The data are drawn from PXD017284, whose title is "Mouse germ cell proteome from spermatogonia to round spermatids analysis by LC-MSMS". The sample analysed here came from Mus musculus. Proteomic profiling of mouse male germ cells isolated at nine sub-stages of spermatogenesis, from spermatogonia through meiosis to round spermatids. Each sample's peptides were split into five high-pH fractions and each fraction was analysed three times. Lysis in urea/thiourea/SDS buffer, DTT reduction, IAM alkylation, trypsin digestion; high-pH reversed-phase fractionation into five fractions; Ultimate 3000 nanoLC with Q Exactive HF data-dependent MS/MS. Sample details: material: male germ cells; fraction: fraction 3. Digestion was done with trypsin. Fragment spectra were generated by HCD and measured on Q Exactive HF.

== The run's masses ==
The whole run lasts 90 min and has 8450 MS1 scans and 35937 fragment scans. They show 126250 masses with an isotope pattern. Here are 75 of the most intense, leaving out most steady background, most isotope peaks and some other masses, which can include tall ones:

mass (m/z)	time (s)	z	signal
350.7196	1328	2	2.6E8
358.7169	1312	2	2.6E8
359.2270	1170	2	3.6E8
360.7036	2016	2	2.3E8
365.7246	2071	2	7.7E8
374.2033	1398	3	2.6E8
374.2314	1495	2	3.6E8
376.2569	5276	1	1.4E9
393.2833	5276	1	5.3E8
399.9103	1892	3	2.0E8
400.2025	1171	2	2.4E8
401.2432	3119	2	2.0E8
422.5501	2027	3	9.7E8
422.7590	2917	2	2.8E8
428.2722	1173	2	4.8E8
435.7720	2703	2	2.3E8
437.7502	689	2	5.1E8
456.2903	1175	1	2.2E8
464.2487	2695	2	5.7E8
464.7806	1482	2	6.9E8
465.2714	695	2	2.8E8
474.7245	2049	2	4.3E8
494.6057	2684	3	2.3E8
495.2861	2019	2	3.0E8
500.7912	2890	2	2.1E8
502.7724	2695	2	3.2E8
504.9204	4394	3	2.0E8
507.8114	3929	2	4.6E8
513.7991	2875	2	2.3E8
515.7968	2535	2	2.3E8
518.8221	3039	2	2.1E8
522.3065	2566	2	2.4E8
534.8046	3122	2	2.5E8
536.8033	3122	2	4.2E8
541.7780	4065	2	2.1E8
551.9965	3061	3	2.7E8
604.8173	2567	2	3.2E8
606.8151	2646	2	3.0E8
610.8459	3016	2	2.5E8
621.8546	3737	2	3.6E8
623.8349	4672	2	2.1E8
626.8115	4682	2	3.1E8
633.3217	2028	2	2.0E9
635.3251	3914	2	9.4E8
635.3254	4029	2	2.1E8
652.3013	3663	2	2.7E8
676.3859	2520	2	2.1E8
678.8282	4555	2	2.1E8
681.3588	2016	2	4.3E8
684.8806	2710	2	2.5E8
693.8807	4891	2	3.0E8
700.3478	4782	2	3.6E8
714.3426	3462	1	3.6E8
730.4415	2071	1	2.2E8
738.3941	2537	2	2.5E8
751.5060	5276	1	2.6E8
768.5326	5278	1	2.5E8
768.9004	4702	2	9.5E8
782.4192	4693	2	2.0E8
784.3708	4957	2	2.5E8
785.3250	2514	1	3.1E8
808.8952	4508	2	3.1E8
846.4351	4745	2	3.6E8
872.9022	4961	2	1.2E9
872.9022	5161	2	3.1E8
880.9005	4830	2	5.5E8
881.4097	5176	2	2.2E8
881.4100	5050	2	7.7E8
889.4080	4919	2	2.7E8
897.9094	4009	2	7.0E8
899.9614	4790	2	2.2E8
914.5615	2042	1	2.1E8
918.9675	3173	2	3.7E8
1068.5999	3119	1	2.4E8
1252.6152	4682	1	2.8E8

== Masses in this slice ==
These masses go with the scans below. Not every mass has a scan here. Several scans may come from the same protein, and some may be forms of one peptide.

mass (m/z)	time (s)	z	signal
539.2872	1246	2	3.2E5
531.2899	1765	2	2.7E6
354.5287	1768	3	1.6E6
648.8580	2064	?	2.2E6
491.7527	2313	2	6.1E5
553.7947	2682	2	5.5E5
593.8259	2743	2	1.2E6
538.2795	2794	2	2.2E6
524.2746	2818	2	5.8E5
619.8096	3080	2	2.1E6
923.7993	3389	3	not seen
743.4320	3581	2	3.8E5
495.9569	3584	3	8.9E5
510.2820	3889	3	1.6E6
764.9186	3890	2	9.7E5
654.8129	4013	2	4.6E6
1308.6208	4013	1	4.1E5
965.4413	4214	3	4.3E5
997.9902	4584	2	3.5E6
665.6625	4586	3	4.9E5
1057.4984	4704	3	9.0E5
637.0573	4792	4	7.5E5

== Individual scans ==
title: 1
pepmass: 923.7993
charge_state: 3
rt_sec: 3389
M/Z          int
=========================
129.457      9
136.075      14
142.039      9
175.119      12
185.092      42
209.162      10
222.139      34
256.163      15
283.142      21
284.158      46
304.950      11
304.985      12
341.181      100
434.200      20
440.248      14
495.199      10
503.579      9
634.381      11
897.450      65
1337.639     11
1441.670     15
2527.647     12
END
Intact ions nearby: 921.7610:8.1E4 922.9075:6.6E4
Best match: no confident match

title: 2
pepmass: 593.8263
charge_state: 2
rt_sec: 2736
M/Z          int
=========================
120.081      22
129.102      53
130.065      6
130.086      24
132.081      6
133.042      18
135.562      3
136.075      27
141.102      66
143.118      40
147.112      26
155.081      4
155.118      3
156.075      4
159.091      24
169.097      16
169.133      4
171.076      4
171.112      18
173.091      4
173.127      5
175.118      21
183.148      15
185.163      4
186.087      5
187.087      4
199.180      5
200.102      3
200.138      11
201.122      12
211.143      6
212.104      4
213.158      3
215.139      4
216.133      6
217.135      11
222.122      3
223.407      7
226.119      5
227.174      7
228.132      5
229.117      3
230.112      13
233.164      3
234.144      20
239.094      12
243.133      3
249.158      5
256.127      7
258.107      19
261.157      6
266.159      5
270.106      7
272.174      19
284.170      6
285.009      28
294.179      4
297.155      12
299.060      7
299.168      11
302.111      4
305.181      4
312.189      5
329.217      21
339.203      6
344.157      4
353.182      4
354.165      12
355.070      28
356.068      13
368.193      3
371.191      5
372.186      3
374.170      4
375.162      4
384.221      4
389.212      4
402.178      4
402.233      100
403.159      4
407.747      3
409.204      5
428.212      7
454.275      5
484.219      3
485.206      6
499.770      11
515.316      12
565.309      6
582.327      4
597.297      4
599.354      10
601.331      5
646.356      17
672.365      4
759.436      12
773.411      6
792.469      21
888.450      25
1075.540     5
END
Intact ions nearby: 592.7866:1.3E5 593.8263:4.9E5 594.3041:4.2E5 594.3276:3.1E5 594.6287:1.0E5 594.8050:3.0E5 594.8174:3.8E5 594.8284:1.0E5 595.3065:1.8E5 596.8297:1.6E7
Best match: AVQEIMIPASK
Match probability: 0.99
Protein: Far upstream element-binding protein 1 (Fubp1, Q91WJ8)
Labelled peaks: 147.112 y1, 234.144 y2, 305.181 y3, 402.233 y4, 515.316 y5, 646.356 y6, 759.436 y7, 171.112 b2, 299.168 b3, 428.212 b4, 129.102 y1-H2O, 130.086 y1-NH3, 216.133 y2-H2O, 384.221 y4-H2O, 249.158 y5-H2O(2+), 499.770 y9-H2O(2+), 143.118 a2, 256.127 internal PAS, 353.182 internal QEI-H2O, 371.191 internal QEI, 374.170 internal EIM

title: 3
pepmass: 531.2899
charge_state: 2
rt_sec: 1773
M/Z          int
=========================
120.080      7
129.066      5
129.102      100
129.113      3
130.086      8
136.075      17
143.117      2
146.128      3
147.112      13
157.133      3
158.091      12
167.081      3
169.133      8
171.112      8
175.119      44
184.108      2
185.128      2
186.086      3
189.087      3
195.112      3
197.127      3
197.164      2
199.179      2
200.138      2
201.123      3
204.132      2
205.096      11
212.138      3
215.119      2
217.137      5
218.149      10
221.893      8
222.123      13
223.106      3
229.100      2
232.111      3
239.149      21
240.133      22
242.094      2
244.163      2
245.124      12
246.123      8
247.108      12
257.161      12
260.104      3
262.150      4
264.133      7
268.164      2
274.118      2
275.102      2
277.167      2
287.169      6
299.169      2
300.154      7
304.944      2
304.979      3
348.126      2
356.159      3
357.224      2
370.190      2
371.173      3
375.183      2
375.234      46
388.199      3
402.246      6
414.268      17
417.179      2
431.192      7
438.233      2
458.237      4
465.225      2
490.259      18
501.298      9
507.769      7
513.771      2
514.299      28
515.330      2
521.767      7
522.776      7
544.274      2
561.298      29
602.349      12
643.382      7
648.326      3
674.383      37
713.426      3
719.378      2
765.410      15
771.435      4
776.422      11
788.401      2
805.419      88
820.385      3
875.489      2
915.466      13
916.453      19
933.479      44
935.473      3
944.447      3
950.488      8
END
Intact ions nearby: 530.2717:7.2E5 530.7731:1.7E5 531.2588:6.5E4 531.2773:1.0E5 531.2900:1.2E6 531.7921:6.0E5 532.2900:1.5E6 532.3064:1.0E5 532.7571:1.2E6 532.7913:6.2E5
Best match: KQMLADISR
Match probability: 0.99
Protein: OTU domain-containing protein 6A (Otud6a, Q6IE21)
Labelled peaks: 175.119 y1, 262.150 y2, 375.234 y3, 490.259 y4, 561.298 y5, 674.383 y6, 805.419 y7, 933.479 y8, 257.161 b2, 388.199 b3, 158.091 y1-NH3, 245.124 y2-NH3, 357.224 y3-H2O, 544.274 y5-NH3, 788.401 y7-NH3, 915.466 y8-H2O, 916.453 y8-NH3, 458.237 y8-H2O(2+), 239.149 b2-H2O, 240.133 b2-NH3, 370.190 b3-H2O, 371.173 b3-NH3, 522.776 p-NH3(2+), 157.133 internal LA-CO, 185.128 internal LA, 201.123 internal IS, 232.111 internal QM-CO, 260.104 internal QM, 300.154 internal LAD, 431.192 internal MLAD, 129.113 Imm-R

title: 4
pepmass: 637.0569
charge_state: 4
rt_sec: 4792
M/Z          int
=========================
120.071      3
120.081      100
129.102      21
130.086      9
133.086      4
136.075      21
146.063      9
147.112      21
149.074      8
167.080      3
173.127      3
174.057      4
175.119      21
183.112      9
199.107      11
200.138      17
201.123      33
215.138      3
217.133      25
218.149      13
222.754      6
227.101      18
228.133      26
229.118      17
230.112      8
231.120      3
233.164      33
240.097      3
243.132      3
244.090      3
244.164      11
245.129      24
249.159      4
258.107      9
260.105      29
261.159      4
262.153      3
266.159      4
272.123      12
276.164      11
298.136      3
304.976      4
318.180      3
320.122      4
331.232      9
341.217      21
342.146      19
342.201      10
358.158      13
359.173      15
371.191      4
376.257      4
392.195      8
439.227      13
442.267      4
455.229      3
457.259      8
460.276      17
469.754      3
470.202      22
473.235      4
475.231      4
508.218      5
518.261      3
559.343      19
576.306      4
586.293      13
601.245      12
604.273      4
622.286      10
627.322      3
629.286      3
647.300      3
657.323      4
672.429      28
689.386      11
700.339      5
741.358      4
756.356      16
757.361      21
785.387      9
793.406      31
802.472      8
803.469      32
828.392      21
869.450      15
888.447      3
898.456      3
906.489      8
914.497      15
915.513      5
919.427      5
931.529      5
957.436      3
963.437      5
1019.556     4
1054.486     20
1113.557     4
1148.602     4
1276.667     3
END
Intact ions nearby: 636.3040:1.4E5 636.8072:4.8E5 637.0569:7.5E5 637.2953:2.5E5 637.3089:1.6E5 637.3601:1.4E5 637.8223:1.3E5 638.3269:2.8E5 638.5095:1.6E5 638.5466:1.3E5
Best match: KHIDDFLPFFTEPEAGNFYTR at M+1
Match probability: 0.99
Protein: OTU domain-containing protein 6A (Otud6a, Q6IE21)
Labelled peaks: 175.119 y1, 276.164 y2, 439.227 y3, 586.293 y4, 700.339 y5, 757.361 y6, 828.392 y7, 957.436 y8, 1054.486 y9, 266.159 b2, 756.356 b6, 869.450 b7, 1113.557 b9, 475.231 b8-NH3(2+), 785.387 b13-H2O(2+), 240.097 internal EAG-H2O, 258.107 internal EAG, 298.136 internal PEA, 392.195 internal PFF, 473.235 internal DFLP, 622.286 internal PFFTE, 120.081 Imm-F, 136.075 Imm-Y

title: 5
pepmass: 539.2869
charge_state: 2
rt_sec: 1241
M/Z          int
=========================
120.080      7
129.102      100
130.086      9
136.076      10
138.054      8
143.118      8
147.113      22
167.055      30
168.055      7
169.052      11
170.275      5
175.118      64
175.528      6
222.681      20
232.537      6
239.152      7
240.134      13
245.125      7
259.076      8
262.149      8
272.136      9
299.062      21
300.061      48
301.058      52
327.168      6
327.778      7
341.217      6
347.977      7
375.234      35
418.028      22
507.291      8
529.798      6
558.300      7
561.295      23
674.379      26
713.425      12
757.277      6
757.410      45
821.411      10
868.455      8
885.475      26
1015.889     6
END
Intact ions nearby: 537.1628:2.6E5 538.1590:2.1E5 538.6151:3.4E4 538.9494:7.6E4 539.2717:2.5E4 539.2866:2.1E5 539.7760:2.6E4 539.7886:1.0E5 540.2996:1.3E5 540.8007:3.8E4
Relative to scan 3, the neutral mass is about 15.99 Da heavier. Shared peaks include that scan's y1, y2, y3, y5 and y6. Moved by the same mass: that scan's y7 to 821.411.
Best match: KQM(ox)LADISR
Match probability: 0.99
Protein: OTU domain-containing protein 6A (Otud6a, Q6IE21)
Labelled peaks: 175.118 y1, 262.149 y2, 375.234 y3, 561.295 y5, 674.379 y6, 821.411 y7, 245.125 y2-NH3, 757.410 y7-CH4SO, 885.475 y8-CH4SO, 240.134 b2-NH3, 507.291 p-CH4SO(2+)

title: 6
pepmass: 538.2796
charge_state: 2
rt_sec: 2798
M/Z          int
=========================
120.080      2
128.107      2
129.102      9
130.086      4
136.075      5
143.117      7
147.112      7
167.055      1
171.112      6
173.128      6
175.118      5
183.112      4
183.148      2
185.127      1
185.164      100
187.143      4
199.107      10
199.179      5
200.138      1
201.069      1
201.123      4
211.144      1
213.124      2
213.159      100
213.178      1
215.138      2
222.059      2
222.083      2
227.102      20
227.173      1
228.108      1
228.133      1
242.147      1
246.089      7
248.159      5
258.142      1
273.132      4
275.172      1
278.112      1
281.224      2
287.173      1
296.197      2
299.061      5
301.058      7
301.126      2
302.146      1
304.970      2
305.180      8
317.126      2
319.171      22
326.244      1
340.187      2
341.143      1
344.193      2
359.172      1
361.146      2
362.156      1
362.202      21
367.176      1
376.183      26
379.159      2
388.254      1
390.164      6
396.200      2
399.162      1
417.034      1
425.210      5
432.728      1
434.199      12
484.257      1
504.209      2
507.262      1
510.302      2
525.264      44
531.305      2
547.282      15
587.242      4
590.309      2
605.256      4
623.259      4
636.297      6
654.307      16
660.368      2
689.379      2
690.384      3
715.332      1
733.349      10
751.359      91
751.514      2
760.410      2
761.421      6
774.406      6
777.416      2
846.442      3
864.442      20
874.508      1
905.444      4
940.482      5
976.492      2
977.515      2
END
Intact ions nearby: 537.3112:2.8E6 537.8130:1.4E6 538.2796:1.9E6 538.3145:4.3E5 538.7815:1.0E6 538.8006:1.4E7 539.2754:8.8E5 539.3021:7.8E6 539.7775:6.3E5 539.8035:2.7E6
Best match: VAMNILN(deam)SGR
Match probability: 0.90
Protein: Complex I assembly factor ACAD9, mitochondrial (Acad9, Q8JZN5)
Labelled peaks: 175.118 y1, 319.171 y3, 434.199 y4, 547.282 y5, 660.368 y6, 774.406 y7, 905.444 y8, 976.492 y9, 171.112 b2, 302.146 y3-NH3, 399.162 b4-NH3, 143.117 a2

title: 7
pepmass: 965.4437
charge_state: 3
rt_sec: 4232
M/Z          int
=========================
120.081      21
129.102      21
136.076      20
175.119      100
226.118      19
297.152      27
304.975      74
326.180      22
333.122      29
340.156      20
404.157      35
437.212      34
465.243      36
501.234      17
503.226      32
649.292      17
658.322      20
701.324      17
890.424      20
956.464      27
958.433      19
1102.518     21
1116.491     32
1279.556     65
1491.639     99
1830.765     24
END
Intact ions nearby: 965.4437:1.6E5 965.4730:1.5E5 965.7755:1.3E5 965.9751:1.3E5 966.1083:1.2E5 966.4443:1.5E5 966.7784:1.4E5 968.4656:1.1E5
Best match: M(ox)GQAVPAPAGAPPGGQPDYSAAWAEYYR
Match probability: 0.90
Protein: Far upstream element-binding protein 1 (Fubp1, Q91WJ8)
Labelled peaks: 175.119 y1, 501.234 y3, 701.324 y5, 958.433 y7, 1116.491 y9, 1279.556 y10, 1491.639 y12, 1830.765 y16, 333.122 b3, 404.157 b4, 503.226 b5, 340.156 b4-CH4SO, 226.118 internal QP, 297.152 internal APAG, 437.212 internal PPGGQ, 465.243 internal PAPAGA, 136.076 Imm-Y

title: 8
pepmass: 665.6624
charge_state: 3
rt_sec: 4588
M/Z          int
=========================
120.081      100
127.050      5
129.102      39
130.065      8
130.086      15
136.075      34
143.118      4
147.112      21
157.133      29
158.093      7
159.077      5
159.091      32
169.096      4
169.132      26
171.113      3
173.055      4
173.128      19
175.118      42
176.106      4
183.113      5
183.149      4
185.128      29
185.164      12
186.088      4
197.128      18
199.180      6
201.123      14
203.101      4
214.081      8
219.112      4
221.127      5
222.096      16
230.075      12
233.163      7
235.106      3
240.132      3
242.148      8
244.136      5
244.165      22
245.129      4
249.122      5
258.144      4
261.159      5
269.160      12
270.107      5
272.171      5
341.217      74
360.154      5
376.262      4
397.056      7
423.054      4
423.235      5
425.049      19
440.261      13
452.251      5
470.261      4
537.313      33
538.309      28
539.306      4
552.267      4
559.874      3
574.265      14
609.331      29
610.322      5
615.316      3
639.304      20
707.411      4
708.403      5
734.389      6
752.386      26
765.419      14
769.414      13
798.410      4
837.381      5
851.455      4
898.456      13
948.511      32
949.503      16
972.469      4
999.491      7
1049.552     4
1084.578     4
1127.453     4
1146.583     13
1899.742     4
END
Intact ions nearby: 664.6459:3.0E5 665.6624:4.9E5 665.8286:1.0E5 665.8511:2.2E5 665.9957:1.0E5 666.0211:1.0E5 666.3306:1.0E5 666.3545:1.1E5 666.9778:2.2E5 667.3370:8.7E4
Best match: GSSLGTEWQTPVISETFR
Match probability: 0.90
Protein: Centrosomal protein of 85 kDa (Cep85, Q8BMK0)
Labelled peaks: 175.118 y1, 423.235 y3, 552.267 y4, 639.304 y5, 752.386 y6, 851.455 y7, 948.511 y8, 1049.552 y9, 158.093 y1-NH3, 734.389 y6-H2O, 127.050 b2-H2O, 214.081 b3-H2O, 240.132 internal SLG-H2O, 258.144 internal SLG, 120.081 Imm-F, 159.091 Imm-W

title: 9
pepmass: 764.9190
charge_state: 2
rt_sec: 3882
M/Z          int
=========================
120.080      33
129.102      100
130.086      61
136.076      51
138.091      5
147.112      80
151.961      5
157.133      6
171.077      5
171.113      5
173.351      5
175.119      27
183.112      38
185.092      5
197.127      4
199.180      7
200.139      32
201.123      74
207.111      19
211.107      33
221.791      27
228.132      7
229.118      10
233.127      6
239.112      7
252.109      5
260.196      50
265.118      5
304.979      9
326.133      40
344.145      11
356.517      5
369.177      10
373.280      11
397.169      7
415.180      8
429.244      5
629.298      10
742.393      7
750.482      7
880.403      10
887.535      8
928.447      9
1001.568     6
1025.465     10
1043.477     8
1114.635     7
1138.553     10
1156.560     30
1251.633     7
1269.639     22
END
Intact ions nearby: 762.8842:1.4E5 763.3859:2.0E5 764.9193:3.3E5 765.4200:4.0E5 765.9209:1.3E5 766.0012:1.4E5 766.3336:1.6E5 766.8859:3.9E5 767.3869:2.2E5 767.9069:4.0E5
Best match: EVDALNHTYLLLK
Match probability: 0.99
Protein: MAGE family member A13 (Magea13, Q99PA7)
Labelled peaks: 147.112 y1, 260.196 y2, 373.280 y3, 750.482 y6, 887.535 y7, 1001.568 y8, 229.118 b2, 344.145 b3, 415.180 b4, 880.403 b8, 1043.477 b9, 1156.560 b10, 1269.639 b11, 129.102 y1-H2O, 130.086 y1-NH3, 211.107 b2-H2O, 326.133 b3-H2O, 397.169 b4-H2O, 1025.465 b9-H2O, 1138.553 b10-H2O, 1251.633 b11-H2O, 201.123 a2, 200.139 internal LN-CO, 228.132 internal LN, 239.112 internal HT, 252.109 internal NH, 265.118 internal TY, 136.076 Imm-Y

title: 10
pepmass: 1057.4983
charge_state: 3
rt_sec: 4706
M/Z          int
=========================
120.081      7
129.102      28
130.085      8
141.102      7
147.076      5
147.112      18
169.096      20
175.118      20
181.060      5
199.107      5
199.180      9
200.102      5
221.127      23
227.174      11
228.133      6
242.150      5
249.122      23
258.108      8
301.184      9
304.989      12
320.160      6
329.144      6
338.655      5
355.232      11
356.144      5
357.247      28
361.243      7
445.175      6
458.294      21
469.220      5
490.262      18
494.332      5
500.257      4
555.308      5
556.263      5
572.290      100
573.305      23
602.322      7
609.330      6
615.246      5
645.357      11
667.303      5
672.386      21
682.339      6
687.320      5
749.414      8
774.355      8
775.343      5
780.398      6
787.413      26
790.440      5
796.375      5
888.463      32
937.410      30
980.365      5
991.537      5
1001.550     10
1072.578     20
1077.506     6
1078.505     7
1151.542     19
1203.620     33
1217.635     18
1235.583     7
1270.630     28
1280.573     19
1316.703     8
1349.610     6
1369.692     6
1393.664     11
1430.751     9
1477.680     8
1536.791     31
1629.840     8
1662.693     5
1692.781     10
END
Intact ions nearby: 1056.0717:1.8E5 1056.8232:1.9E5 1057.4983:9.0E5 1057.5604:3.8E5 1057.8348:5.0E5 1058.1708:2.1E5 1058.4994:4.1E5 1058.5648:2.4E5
Best match: KFDVPSMESTLNQPAMLETLYSDPHYR at M+1
Match probability: 0.90
Protein: Centrosomal protein of 85 kDa (Cep85, Q8BMK0)
Labelled peaks: 175.118 y1, 572.290 y4, 687.320 y5, 774.355 y6, 937.410 y7, 469.220 y7(2+), 1151.542 y9, 1280.573 y10, 1393.664 y11, 1692.781 y14, 490.262 b4, 1235.583 b11, 1349.610 b12, 1477.680 b13, 445.175 internal PSME, 120.081 Imm-F

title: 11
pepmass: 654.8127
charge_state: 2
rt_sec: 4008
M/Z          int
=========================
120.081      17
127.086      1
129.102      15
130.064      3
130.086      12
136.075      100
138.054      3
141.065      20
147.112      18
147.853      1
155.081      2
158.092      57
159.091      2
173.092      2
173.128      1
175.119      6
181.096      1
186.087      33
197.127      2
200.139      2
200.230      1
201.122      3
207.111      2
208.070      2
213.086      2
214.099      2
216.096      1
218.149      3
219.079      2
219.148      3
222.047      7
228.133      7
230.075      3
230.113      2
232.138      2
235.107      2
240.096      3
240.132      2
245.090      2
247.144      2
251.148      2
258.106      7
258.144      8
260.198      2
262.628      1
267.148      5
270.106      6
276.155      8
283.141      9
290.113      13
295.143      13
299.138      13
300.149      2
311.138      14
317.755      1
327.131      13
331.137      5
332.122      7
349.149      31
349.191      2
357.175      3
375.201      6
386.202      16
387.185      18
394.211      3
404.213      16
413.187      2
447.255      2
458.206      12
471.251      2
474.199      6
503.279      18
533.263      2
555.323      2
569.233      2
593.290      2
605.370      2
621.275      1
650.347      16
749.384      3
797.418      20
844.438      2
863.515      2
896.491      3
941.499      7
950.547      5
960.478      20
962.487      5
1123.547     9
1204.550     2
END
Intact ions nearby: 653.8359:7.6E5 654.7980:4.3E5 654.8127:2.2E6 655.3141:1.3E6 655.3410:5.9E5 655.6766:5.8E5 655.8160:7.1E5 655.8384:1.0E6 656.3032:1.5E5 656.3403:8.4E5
Best match: NAYYFFVQEK
Match probability: 0.99
Protein: Protein maelstrom homolog (Mael, Q8BVN9)
Labelled peaks: 147.112 y1, 276.155 y2, 404.213 y3, 503.279 y4, 650.347 y5, 797.418 y6, 960.478 y7, 1123.547 y8, 186.087 b2, 349.149 b3, 129.102 y1-H2O, 130.086 y1-NH3, 258.144 y2-H2O, 386.202 y3-H2O, 387.185 y3-NH3, 331.137 b3-H2O, 332.122 b3-NH3, 158.092 a2, 200.139 internal VQ-CO, 207.111 internal AY-CO, 219.148 internal FV-CO, 228.133 internal VQ, 230.113 internal QE-CO, 235.107 internal AY, 240.096 internal QE-H2O, 247.144 internal FV, 258.106 internal QE, 267.148 internal FF-CO, 283.141 internal YF-CO, 295.143 internal FF, 299.138 internal YY-CO, 311.138 internal YF, 327.131 internal YY, 357.175 internal VQE, 375.201 internal FVQ, 394.211 internal FFV, 458.206 internal YFF, 474.199 internal YYF, 120.081 Imm-F, 136.075 Imm-Y

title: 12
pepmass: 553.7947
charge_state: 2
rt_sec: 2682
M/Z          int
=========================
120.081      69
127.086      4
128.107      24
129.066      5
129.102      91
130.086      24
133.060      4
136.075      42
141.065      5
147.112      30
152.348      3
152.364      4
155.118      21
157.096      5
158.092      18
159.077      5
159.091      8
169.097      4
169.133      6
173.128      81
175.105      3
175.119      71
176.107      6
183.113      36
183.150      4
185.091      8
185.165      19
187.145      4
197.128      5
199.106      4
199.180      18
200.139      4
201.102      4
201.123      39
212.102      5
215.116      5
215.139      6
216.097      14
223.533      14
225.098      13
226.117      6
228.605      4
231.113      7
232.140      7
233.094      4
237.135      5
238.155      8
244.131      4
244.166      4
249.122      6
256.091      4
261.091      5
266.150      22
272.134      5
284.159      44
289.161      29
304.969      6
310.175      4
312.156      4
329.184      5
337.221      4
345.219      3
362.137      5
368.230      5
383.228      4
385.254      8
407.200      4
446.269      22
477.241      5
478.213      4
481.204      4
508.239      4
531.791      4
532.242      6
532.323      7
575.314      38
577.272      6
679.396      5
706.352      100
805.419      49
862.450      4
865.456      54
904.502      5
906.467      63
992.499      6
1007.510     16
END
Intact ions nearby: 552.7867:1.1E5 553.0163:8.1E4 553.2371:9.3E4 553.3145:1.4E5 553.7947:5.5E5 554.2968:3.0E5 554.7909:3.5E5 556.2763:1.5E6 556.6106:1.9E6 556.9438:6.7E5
Best match: VTTVMETIGR
Match probability: 0.99
Protein: Complex I assembly factor ACAD9, mitochondrial (Acad9, Q8JZN5)
Labelled peaks: 175.119 y1, 232.140 y2, 345.219 y3, 446.269 y4, 575.314 y5, 706.352 y6, 805.419 y7, 906.467 y8, 1007.510 y9, 201.123 b2, 158.092 y1-NH3, 215.116 y2-NH3, 183.113 b2-H2O, 284.159 b3-H2O, 383.228 b4-H2O, 173.128 a2, 187.145 internal TI-CO, 197.128 internal TI-H2O, 215.139 internal TI, 231.113 internal VM, 233.094 internal ME-CO, 261.091 internal ME, 362.137 internal MET

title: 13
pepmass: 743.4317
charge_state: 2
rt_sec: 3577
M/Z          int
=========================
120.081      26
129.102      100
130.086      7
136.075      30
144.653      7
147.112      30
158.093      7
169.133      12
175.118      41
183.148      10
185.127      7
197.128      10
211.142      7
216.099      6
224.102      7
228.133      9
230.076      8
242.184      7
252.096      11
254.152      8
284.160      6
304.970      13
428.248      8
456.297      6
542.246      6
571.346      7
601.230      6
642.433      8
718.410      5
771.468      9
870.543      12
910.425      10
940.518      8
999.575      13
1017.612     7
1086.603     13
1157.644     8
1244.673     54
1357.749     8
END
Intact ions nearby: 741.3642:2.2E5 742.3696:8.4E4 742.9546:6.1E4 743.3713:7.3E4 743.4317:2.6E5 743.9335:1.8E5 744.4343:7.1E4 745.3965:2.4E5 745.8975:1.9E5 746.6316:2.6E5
Best match: KLSASEVEIQLIR
Match probability: 0.99
Protein: Centrosomal protein of 85 kDa (Cep85, Q8BMK0)
Labelled peaks: 175.118 y1, 642.433 y5, 771.468 y6, 870.543 y7, 999.575 y8, 1086.603 y9, 1157.644 y10, 1244.673 y11, 1357.749 y12, 242.184 b2, 158.093 y1-NH3

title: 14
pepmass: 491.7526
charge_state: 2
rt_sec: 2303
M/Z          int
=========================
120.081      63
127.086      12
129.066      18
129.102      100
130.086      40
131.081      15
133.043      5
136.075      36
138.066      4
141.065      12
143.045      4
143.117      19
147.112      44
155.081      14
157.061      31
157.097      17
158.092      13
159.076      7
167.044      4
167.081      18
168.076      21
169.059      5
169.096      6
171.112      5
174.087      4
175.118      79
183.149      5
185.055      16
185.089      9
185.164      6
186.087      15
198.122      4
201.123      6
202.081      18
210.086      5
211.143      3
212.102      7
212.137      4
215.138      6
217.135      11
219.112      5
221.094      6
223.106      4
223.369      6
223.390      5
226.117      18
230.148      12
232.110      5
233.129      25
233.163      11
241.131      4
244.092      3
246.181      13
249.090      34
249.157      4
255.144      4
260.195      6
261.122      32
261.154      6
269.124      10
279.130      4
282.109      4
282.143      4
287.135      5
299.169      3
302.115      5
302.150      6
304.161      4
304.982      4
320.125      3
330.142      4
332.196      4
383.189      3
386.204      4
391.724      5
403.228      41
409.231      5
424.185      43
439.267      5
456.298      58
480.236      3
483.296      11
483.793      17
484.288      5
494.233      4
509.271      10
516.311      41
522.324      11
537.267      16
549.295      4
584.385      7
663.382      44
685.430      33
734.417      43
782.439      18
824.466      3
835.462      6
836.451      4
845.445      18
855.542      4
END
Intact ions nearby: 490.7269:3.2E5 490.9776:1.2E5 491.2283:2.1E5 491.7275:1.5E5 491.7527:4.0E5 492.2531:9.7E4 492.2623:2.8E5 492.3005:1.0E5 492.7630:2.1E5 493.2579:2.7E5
Best match: M(ox)TAFIVER
Match probability: 0.99
Protein: Complex I assembly factor ACAD9, mitochondrial (Acad9, Q8JZN5)
Labelled peaks: 175.118 y1, 304.161 y2, 403.228 y3, 516.311 y4, 663.382 y5, 332.196 y5(2+), 734.417 y6, 835.462 y7, 249.090 b2, 320.125 b3, 158.092 y1-NH3, 287.135 y2-NH3, 386.204 y3-NH3, 409.231 y7-H2O(2+), 302.115 b3-H2O, 221.094 a2, 120.081 Imm-F

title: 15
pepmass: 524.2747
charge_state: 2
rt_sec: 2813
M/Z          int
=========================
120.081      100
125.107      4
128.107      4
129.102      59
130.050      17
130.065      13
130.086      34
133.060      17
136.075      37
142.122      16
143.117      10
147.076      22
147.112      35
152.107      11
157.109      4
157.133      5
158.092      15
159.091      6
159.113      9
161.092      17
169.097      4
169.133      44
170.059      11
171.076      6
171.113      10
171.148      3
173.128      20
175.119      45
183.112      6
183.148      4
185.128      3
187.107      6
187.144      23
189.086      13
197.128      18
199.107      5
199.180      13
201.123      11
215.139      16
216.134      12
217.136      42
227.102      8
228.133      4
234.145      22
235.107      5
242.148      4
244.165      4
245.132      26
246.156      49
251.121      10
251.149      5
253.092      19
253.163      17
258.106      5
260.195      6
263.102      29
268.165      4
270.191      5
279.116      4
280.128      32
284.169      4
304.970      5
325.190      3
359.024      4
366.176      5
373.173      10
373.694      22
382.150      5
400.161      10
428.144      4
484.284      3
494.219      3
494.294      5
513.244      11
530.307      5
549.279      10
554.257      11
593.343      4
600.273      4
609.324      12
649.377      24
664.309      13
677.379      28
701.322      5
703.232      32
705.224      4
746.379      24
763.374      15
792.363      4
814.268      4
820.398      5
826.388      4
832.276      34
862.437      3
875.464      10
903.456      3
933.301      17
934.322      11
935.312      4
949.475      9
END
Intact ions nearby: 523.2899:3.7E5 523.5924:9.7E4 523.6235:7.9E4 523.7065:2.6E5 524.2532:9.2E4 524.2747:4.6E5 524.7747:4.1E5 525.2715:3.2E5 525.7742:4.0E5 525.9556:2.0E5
Best match: TSIHDFLSK
Match probability: 0.99
Protein: Girdin (Ccdc88a, Q5SNZ0)
Labelled peaks: 147.112 y1, 234.145 y2, 494.294 y4, 609.324 y5, 746.379 y6, 373.694 y6(2+), 189.086 b2, 554.257 b5, 701.322 b6, 129.102 y1-H2O, 130.086 y1-NH3, 216.134 y2-H2O, 171.076 b2-H2O, 161.092 a2, 366.176 internal IHD, 400.161 internal HDF, 513.244 internal IHDF, 120.081 Imm-F

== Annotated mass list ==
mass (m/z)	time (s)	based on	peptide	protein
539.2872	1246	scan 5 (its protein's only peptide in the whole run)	KQM(ox)LADISR	Otud6a (rests on one peptide)
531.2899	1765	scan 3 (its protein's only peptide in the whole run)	KQMLADISR	Otud6a (rests on one peptide)
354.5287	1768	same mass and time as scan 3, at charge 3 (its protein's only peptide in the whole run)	KQMLADISR	Otud6a (rests on one peptide)
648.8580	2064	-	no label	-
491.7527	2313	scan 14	M(ox)TAFIVER	Acad9
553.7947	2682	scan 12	VTTVMETIGR	Acad9
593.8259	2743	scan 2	AVQEIMIPASK	Fubp1
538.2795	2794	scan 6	VAMNILN(deam)SGR	Acad9
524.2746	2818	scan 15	TSIHDFLSK	Ccdc88a
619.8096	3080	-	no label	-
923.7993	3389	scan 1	no label	-
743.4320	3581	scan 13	KLSASEVEIQLIR	Cep85
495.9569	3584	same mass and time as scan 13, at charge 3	KLSASEVEIQLIR	Cep85
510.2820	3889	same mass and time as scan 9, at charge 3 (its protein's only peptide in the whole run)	EVDALNHTYLLLK	Magea13 (rests on one peptide)
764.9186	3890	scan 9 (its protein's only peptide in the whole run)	EVDALNHTYLLLK	Magea13 (rests on one peptide)
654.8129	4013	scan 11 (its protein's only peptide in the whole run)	NAYYFFVQEK	Mael (rests on one peptide)
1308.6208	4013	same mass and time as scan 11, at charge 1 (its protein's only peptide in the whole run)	NAYYFFVQEK	Mael (rests on one peptide)
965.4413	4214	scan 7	M(ox)GQAVPAPAGAPPGGQPDYSAAWAEYYR	Fubp1
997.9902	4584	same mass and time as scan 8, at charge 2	GSSLGTEWQTPVISETFR	Cep85
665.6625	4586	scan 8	GSSLGTEWQTPVISETFR	Cep85
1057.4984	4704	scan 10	KFDVPSMESTLNQPAMLETLYSDPHYR at M+1	Cep85
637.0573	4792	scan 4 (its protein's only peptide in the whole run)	KHIDDFLPFFTEPEAGNFYTR at M+1	Otud6a (rests on one peptide)

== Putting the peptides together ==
- Scans 2 and 7: 2 peptides of Far upstream element-binding protein 1 (Fubp1, Q91WJ8). These scans cover residues 182-192 and 589-616 of its 651 residues.
- Scans 3, 4 and 5: 2 peptides of OTU domain-containing protein 6A (Otud6a, Q6IE21). These scans cover residues 42-50 and 181-201 of its 290 residues.
- Scans 6, 12 and 14: 3 peptides of Complex I assembly factor ACAD9, mitochondrial (Acad9, Q8JZN5). These scans cover residues 246-253, 299-308 and 464-473 of its 625 residues.
- Scans 8, 10 and 13: 3 peptides of Centrosomal protein of 85 kDa (Cep85, Q8BMK0). These scans cover residues 25-42, 177-203 and 414-426 of its 761 residues.